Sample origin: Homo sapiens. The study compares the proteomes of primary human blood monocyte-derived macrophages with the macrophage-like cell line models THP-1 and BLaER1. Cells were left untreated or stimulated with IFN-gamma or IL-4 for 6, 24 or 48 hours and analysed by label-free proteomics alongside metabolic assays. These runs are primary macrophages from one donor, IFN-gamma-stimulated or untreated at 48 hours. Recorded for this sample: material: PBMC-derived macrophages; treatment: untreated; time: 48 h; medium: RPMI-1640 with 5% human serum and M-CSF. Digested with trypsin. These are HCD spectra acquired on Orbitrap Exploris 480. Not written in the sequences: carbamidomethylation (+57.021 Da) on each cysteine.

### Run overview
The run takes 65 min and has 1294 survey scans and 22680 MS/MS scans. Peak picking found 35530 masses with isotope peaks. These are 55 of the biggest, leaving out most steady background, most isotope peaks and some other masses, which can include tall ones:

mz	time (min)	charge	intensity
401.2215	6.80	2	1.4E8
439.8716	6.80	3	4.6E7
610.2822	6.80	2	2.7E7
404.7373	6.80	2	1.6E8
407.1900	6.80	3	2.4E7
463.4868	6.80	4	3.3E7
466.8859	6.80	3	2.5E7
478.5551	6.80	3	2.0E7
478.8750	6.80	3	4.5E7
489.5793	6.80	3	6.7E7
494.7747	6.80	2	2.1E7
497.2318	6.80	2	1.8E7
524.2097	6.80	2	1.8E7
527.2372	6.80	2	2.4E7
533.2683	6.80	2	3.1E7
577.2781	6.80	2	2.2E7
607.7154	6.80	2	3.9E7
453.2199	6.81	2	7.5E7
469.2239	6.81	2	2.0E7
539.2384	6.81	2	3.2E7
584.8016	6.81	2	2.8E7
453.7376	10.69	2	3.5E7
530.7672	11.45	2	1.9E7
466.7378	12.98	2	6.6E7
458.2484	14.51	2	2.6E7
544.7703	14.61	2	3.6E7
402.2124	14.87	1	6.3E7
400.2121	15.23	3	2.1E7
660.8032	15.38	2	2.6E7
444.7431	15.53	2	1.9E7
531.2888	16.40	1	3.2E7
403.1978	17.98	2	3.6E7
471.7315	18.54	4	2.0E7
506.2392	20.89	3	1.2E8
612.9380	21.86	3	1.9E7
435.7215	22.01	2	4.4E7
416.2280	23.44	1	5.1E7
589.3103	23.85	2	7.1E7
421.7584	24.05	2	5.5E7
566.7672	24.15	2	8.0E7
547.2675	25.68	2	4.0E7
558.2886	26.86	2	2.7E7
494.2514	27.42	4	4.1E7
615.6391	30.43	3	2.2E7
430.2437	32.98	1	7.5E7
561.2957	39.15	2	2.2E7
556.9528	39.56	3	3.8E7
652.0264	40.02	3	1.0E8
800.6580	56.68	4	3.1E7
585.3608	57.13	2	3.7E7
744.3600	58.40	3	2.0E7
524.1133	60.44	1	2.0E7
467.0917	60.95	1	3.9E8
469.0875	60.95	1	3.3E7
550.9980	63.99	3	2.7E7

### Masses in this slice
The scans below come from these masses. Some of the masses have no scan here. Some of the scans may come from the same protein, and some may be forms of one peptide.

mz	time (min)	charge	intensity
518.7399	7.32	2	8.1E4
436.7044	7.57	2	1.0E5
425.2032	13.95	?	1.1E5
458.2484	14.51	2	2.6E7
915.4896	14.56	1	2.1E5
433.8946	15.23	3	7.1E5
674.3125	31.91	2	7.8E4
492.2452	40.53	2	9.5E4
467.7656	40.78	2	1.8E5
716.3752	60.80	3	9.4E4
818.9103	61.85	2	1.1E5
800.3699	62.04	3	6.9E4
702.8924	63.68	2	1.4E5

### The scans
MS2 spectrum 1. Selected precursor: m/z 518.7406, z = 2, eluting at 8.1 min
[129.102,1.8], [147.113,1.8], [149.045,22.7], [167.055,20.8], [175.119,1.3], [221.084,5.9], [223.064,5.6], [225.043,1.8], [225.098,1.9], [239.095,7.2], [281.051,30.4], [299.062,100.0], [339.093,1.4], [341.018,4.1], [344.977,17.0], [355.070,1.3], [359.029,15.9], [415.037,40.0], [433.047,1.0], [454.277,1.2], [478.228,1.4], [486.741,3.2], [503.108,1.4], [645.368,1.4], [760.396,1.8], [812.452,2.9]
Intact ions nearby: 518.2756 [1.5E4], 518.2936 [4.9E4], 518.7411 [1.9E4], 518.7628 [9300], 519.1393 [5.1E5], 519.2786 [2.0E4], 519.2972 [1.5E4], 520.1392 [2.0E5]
Annotated peaks:
- y1 +K, 147.11
- y5, 645.37
- y6 +D, 760.40
- y1-H2O, 129.10
- precursor-CH4SO^2+, 486.74
Best match: M[+15.9949]EDLDRNK
Reliability: favoured, 80%

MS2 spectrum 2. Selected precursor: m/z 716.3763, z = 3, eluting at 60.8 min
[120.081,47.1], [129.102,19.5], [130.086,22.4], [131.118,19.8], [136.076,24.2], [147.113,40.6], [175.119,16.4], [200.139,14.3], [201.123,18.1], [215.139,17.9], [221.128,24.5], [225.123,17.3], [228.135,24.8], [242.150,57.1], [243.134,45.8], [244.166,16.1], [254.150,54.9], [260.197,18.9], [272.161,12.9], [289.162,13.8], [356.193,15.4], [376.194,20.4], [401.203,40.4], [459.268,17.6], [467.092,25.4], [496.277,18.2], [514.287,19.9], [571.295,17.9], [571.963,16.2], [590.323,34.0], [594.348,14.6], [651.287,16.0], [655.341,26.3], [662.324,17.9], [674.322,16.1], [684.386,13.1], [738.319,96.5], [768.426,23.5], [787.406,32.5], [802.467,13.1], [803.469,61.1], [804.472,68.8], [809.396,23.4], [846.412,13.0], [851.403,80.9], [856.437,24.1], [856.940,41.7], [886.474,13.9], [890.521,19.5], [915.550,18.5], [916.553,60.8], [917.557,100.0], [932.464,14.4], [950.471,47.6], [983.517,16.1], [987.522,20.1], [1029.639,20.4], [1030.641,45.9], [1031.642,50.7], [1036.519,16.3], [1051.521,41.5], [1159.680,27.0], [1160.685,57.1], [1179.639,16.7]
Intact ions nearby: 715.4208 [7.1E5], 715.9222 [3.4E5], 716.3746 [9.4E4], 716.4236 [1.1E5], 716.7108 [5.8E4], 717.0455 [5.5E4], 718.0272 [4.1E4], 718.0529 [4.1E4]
Annotated peaks:
- y1 +R, 175.12
- y2 +N, 289.16
- y3 +S, 376.19
- y5 +M[+15.9949]Q, 651.29
- y6 +S, 738.32
- y7 +L, 851.40
- y8 +V, 950.47
- y9 +T, 1051.52
- b2 +LQ, 242.15
- b3 +N, 356.19
- b6 +LDA, 655.34
- b7 +L, 768.43
- b9 +TN, 983.52
- y6-CH4SO, 674.32
- y7-CH4SO, 787.41
- y8-CH4SO, 886.47
- y8-H2O, 932.46
- y9-CH4SO, 987.52
- b2-NH3, 225.12
- b11-H2O, 1179.64
Best match: LQNLDALTNLTVLSM[+15.9949]QSNR
Reliability: secure, 99%
Probable second peptide in the scan: GTIEILSDVQLIK [z=2] - y1 147.11, y2 260.20, b3 272.16, b4 401.20, b5 514.29, y7 802.47, y8 915.55

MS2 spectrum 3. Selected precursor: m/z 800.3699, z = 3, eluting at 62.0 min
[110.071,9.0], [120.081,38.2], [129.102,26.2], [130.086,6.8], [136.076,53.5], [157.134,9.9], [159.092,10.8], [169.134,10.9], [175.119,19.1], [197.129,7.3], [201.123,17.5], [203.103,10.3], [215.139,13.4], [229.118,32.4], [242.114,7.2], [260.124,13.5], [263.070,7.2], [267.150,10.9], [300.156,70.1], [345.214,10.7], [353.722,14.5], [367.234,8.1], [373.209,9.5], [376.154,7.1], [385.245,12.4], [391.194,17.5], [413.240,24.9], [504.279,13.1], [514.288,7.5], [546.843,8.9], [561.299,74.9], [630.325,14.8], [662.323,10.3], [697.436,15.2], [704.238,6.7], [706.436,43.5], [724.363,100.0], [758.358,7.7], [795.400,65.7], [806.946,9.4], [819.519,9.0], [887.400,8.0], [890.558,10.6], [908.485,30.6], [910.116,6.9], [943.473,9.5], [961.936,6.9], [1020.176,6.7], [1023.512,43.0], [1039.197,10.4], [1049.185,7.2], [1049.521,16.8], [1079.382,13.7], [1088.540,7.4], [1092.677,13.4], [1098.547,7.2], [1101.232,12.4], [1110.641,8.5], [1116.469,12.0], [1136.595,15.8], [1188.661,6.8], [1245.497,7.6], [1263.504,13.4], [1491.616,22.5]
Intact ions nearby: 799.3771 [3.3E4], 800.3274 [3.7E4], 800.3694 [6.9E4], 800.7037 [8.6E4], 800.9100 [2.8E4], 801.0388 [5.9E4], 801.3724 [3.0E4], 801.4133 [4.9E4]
Annotated peaks:
- y1 +R, 175.12
- y3 +TD, 391.19
- y4 +L, 504.28
- y5 +G, 561.30
- y6 +Y, 724.36
- y7 +A, 795.40
- y8 +L, 908.49
- y9 +D, 1023.51
- y10 +L, 1136.60
- b2 +LD, 229.12
- b3 +A, 300.16
- b4 +I, 413.24
- b5 +T, 514.29
- b7 +DE, 758.36
- b8 +E, 887.40
- b10 +ND, 1116.47
- b11 +M[+15.9949], 1263.50
- b13 +LD, 1491.62
- b11-H2O, 1245.50
- a2, 201.12
- a4, 385.25
- internal IT-H2O, 197.13
- internal IT, 215.14
- internal DM[+15.9949], 263.07
- internal DM[+15.9949]L, 376.15
- immonium Y, 136.08
Best match: LDAITDEENDM[+15.9949]LDLAYGLTDR
Reliability: secure, 99%

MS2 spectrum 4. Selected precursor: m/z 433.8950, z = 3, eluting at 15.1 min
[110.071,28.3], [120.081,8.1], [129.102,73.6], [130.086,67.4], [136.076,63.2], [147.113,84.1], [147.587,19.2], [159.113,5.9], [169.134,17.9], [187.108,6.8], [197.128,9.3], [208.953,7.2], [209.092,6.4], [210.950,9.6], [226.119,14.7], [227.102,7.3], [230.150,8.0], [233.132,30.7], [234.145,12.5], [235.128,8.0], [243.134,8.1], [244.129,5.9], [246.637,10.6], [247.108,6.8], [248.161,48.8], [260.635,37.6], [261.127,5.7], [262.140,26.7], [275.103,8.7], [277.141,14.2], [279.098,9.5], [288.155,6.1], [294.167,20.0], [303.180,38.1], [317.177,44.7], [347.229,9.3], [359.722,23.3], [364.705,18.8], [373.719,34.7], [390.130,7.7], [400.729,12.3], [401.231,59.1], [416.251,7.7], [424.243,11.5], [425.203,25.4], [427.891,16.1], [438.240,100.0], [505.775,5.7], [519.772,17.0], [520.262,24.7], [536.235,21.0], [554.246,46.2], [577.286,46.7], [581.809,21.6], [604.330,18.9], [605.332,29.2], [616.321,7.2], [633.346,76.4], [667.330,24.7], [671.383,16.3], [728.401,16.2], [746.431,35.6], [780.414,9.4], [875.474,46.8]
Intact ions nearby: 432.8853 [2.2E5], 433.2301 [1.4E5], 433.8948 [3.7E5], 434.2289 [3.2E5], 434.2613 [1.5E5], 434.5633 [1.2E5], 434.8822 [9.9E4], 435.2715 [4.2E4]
Annotated peaks:
- y1 +K, 147.11
- y2 +D, 262.14
- y3 +Y, 425.20
- y4 +E, 554.25
- y5 +I, 667.33
- y6 +L, 780.41
- y9^2+ +RPE, 581.81
- b2 +HR, 294.17
- b2^2+, 147.59
- b4 +PE, 520.26
- b4^2+, 260.64
- b5 +L, 633.35
- b5^2+, 317.18
- b6 +I, 746.43
- b6^2+, 373.72
- b7 +E, 875.47
- b7^2+, 438.24
- b8^2+ +Y, 519.77
- b9^2+ +D, 577.29
- y1-H2O, 129.10
- y1-NH3, 130.09
- y2-H2O, 244.13
- y4-H2O, 536.24
- b2-NH3, 277.14
- b3-H2O^2+, 187.11
- b5-NH3, 616.32
- precursor-H2O^3+, 427.89
- internal PE-H2O, 209.09
- internal PE, 227.10
- internal EL, 243.13
- internal YD, 279.10
- immonium H, 110.07
- immonium Y, 136.08
Best match: HRPELIEYDK
Reliability: secure, 99%

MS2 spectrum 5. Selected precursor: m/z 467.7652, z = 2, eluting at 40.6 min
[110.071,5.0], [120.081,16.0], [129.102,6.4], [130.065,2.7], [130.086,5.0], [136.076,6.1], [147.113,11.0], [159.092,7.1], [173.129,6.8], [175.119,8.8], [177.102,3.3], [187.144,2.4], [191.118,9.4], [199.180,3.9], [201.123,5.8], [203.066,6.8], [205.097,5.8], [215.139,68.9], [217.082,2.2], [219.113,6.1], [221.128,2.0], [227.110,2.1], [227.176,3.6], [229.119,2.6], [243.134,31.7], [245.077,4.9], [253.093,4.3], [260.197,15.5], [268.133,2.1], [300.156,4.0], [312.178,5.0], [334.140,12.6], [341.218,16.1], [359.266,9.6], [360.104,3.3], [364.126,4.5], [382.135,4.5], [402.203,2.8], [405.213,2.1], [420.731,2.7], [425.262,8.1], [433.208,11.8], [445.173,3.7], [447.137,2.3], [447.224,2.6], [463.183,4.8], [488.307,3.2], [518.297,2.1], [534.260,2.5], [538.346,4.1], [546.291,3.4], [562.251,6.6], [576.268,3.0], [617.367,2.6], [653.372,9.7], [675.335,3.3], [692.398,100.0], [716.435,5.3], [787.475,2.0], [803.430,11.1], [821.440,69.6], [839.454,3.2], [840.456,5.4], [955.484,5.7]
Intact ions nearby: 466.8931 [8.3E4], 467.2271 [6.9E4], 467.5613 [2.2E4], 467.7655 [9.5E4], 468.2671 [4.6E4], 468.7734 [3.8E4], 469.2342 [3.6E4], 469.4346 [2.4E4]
Annotated peaks:
- y1 +K, 147.11
- y2 +L, 260.20
- y3 +V, 359.27
- y4 +E, 488.31
- y6 +GF, 692.40
- y7 +E, 821.44
- b2 +IE, 243.13
- b3 +G, 300.16
- b4 +F, 447.22
- b5 +E, 576.27
- b6 +V, 675.34
- y1-H2O, 129.10
- y1-NH3, 130.09
- y5-H2O, 617.37
- y7-H2O, 803.43
- a2, 215.14
- internal GF-CO, 177.10
- internal GF, 205.10
- internal EV, 229.12
- internal EGF, 334.14
- internal GFEV, 433.21
- internal EGFE, 463.18
- immonium F, 120.08
Best match: IEGFEVLK
Reliability: secure, 99%
Probable second peptide in the scan: ISDEDWDIIHR [z=3] - y1 175.12, b2 201.12, y2 312.18, y3 425.26, y4 538.35, y5 653.37, y6 839.45

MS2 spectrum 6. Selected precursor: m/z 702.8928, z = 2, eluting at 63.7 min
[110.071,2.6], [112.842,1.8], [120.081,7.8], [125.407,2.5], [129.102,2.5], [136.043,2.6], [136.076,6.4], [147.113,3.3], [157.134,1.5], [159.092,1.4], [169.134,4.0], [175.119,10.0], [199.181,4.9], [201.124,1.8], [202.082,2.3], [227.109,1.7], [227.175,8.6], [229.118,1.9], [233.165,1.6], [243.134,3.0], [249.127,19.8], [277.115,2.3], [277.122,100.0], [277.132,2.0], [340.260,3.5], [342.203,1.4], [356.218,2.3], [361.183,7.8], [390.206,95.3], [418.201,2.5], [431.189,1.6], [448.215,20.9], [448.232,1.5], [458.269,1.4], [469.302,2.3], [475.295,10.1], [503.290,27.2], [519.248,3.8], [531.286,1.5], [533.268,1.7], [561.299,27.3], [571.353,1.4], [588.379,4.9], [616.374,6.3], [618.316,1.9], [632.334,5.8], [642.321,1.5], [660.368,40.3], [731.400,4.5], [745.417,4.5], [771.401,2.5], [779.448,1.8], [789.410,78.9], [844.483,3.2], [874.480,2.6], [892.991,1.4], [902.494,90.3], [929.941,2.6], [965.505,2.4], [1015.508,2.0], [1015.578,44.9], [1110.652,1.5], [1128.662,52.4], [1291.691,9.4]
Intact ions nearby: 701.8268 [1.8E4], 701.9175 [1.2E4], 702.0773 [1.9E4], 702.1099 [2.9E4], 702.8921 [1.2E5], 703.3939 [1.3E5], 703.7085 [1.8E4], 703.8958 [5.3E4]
Annotated peaks:
- y1 +R, 175.12
- y3 +GE, 361.18
- y4 +S, 448.22
- y5 +I, 561.30
- y6 +V, 660.37
- y7 +E, 789.41
- y8 +L, 902.49
- y9 +L, 1015.58
- y10 +L, 1128.66
- y11 +M[+31.9898], 1291.69
- b2 +LM[+31.9898], 277.12
- b3 +L, 390.21
- b4 +L, 503.29
- b5 +L, 616.37
- b6 +E, 745.42
- b7 +V, 844.48
- y4-NH3, 431.19
- y7-H2O, 771.40
- y10-H2O, 1110.65
- a2, 249.13
- a4, 475.30
- a5, 588.38
- internal LL-CO, 199.18
- internal IS, 201.12
- internal LL, 227.18
- internal EV, 229.12
- internal LE, 243.13
- internal LLL, 340.26
- internal LEV, 342.20
- internal LLE, 356.22
- internal LLLE, 469.30
Best match: LM[+31.9898]LLLEVISGER
Reliability: probable, 90%

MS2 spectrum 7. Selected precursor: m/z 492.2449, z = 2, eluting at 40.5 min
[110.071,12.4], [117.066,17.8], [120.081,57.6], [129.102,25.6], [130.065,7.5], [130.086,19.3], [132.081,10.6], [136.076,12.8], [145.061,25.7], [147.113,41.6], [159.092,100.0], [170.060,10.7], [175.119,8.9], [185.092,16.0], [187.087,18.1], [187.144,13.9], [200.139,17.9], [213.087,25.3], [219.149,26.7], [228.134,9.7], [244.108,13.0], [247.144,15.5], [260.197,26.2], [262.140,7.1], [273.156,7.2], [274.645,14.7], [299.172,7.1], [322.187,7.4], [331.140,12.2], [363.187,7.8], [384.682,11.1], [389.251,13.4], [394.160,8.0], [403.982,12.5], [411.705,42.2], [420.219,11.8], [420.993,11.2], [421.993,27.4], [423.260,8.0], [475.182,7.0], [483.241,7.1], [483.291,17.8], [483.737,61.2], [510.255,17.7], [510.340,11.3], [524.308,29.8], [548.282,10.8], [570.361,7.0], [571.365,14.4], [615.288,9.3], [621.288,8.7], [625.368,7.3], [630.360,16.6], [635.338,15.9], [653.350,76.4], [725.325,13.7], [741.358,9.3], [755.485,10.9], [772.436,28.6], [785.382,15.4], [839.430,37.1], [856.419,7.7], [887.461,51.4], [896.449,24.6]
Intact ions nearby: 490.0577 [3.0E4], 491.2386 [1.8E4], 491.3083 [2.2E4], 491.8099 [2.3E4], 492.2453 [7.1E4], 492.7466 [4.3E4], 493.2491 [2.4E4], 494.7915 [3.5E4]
Annotated peaks:
- y1 +K, 147.11
- y2 +L, 260.20
- y3 +Y, 423.26
- y4 +T, 524.31
- y5 +E, 653.35
- y6 +W, 839.43
- y6^2+, 420.22
- y7 +G, 896.45
- b2 +SG, 145.06
- b3 +W, 331.14
- y1-H2O, 129.10
- y1-NH3, 130.09
- y5-H2O, 635.34
- y6-NH3^2+, 411.71
- a2, 117.07
- precursor-H2O^2+, 483.24
- internal GW, 244.11
- internal ETY, 394.16
- immonium Y, 136.08
- immonium W, 159.09
Best match: SGWETYLK
Reliability: secure, 99%

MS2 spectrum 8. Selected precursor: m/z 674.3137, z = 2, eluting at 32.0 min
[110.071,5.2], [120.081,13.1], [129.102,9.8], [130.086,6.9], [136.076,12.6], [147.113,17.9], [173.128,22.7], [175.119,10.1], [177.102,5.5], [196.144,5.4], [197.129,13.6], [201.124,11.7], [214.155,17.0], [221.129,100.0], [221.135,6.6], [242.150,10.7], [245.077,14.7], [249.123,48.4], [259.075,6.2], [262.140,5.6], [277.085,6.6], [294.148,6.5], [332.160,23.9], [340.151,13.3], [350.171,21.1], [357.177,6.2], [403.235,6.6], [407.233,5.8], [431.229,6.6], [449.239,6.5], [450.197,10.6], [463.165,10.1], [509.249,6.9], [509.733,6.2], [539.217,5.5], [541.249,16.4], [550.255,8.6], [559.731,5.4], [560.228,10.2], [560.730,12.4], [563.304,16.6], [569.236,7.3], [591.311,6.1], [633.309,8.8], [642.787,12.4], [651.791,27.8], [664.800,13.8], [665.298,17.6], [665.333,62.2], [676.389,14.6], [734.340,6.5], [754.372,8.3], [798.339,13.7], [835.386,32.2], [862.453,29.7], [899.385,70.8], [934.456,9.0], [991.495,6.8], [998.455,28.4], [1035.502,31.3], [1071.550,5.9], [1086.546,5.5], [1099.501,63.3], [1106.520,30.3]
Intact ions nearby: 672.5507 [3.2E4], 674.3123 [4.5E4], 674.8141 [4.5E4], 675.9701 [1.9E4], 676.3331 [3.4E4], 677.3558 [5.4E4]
Annotated peaks:
- y1 +K, 147.11
- y2 +M[+15.9949], 294.15
- y3 +L, 407.23
- y6 +M[+15.9949]ED, 798.34
- y7 +T, 899.39
- y7^2+, 450.20
- y8 +V, 998.46
- y9 +T, 1099.50
- y9^2+, 550.26
- b2 +TF, 249.12
- b3 +T, 350.17
- b4 +V, 449.24
- y1-H2O, 129.10
- y1-NH3, 130.09
- y6-CH4SO, 734.34
- y7-CH4SO, 835.39
- y8-CH4SO, 934.46
- y9-CH4SO, 1035.50
- y9-H2O^2+, 541.25
- b3-H2O, 332.16
- b4-H2O, 431.23
- a2, 221.13
- internal TV-CO, 173.13
- internal TV, 201.12
- internal ED, 245.08
- internal M[+15.9949]E-H2O, 259.08
- internal M[+15.9949]E, 277.09
- immonium F, 120.08
Best match: TFTVTM[+15.9949]EDLM[+15.9949]K
Reliability: secure, 99%

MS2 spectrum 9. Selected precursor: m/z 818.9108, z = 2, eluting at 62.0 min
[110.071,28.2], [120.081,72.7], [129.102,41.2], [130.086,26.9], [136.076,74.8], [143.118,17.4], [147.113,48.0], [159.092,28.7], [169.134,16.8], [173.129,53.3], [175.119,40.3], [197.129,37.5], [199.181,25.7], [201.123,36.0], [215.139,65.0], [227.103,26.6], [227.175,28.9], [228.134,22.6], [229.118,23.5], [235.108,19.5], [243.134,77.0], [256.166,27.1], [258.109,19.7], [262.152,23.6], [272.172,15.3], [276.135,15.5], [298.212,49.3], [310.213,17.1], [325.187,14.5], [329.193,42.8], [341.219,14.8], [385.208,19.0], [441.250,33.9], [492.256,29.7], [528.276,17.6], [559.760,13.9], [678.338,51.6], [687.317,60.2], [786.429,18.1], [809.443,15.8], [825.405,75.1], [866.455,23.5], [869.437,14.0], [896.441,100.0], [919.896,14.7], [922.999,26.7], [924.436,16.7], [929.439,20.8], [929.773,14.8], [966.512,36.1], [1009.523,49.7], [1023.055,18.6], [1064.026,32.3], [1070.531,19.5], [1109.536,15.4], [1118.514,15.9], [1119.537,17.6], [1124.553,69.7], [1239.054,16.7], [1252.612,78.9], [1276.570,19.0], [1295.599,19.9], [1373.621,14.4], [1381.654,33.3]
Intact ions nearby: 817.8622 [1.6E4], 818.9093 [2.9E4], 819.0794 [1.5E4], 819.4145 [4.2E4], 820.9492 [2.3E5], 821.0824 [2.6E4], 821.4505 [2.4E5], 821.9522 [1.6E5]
Annotated peaks:
- y1 +R, 175.12
- y2 +P, 272.17
- y3 +G, 329.19
- y4 +Y, 492.26
- y5 +W, 678.34
- y6 +F, 825.41
- y7 +A, 896.44
- y8 +L, 1009.52
- y9 +D, 1124.55
- y10 +Q, 1252.61
- y11 +E, 1381.65
- b3 +AAL, 256.17
- b4 +E, 385.21
- immonium F, 120.08
- immonium Y, 136.08
- immonium W, 159.09
Best match: AALEQDLAFWYGPR
Reliability: secure, 99%

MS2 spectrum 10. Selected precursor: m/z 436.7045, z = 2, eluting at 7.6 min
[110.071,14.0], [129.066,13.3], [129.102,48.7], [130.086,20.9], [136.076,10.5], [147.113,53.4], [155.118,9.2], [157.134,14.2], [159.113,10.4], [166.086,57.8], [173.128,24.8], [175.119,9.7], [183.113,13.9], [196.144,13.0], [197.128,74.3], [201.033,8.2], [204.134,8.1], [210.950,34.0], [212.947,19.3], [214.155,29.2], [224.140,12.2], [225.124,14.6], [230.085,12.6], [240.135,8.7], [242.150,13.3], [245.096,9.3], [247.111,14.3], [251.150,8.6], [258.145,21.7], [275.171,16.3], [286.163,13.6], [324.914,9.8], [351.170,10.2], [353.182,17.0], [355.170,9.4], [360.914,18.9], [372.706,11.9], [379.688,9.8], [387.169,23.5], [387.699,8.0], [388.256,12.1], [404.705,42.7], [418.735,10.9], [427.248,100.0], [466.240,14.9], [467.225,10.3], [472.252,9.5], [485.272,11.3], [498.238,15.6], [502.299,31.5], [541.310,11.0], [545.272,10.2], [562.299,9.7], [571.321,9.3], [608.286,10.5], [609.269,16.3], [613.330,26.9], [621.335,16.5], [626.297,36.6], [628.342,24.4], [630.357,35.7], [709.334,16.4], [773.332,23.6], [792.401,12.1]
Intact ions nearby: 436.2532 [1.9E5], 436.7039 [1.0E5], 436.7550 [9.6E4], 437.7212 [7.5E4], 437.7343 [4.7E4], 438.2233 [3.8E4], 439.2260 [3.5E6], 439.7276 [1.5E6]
Annotated peaks:
- y1 +K, 147.11
- y2 +G, 204.13
- y3 +M[+15.9949], 351.17
- y4 +F, 498.24
- y5 +Q, 626.30
- y6 +M[+15.9949], 773.33
- y6^2+, 387.17
- b2 +VM[+15.9949], 247.11
- y1-H2O, 129.10
- y1-NH3, 130.09
- y5-CH4SO, 562.30
- y5-NH3, 609.27
- y6-CH4SO, 709.33
- y6-CH4SO^2+, 355.17
- b2-CH4SO, 183.11
- precursor-CH4SO^2+, 404.71
Best match: VM[+15.9949]QFM[+15.9949]GK
Reliability: secure, 99%

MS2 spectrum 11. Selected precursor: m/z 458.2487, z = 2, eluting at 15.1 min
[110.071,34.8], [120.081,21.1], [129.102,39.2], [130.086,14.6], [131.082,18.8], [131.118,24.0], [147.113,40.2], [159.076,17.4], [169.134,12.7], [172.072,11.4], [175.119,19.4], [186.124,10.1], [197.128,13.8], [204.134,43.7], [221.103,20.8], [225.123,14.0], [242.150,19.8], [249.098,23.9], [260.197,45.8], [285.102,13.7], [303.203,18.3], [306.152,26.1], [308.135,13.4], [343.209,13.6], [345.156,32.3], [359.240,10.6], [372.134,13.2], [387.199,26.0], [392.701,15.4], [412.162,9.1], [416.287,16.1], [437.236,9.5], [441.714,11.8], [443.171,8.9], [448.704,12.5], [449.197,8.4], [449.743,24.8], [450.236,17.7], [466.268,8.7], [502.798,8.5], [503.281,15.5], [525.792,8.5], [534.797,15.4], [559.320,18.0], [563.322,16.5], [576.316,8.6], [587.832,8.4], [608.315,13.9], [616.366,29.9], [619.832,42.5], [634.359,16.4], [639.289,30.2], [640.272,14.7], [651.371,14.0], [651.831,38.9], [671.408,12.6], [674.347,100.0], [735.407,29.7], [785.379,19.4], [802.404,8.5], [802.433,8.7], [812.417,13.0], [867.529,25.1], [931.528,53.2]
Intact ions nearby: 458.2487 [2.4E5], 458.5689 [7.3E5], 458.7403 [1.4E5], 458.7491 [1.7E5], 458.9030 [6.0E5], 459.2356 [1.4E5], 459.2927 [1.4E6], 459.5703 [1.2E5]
Annotated peaks:
- y1 +R, 175.12
- y3 +IA, 359.24
- y5 +AE, 559.32
- y6 +D, 674.35
- y7 +Q, 802.40
- b2 +LQ, 242.15
- y7-NH3, 785.38
- y7-H2O^2+, 392.70
- b2-NH3, 225.12
Best match: LQDAEIAR
Reliability: secure, 99%
Probable second peptide in the scan: ASM[+15.9949]HPVTAM[+15.9949]LVGK [z=3] - y1 147.11, b2 159.08, y2 204.13, y3 303.20, y4 416.29, b4 443.17, y5 563.32, y6 634.36, b6 639.29, y7 735.41, y9 931.53

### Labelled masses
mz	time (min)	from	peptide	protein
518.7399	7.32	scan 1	M[+15.9949]EDLDRNK (uncertain)	S100A6, if the peptide is right
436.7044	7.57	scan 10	VM[+15.9949]QFM[+15.9949]GK	SULT1C2
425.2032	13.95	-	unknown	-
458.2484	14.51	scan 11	LQDAEIAR	S100A6
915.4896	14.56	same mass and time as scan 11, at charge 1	LQDAEIAR	S100A6
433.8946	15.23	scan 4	HRPELIEYDK	ACTN4
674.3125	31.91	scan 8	TFTVTM[+15.9949]EDLM[+15.9949]K	CD300LF
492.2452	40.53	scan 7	SGWETYLK	CD300LF (or a close relative)
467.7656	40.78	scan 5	IEGFEVLK	PPP1R7
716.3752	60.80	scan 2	LQNLDALTNLTVLSM[+15.9949]QSNR	PPP1R7
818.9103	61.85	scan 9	AALEQDLAFWYGPR	HMOX1
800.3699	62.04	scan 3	LDAITDEENDM[+15.9949]LDLAYGLTDR	FDX1
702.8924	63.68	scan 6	LM[+31.9898]LLLEVISGER	ACTN4 (or a close relative)

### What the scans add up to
- Scans 2 and 5: 2 peptides of Protein phosphatase 1 regulatory subunit 7 (PPP1R7, Q15435). These scans cover residues 91-98 and 223-241 of its 360 residues.
- Scans 4 and 6: 2 peptides of Alpha-actinin-4 (ACTN4, O43707). These scans cover residues 84-95 and 205-214 of its 911 residues. 1 of the peptides could also come from a close relative.
- Scans 7 and 8: 2 peptides of CMRF35-like molecule 1 (CD300LF, Q8TDQ1). These scans cover residues 44-51 and 90-100 of its 290 residues. 1 of the peptides could also come from a close relative.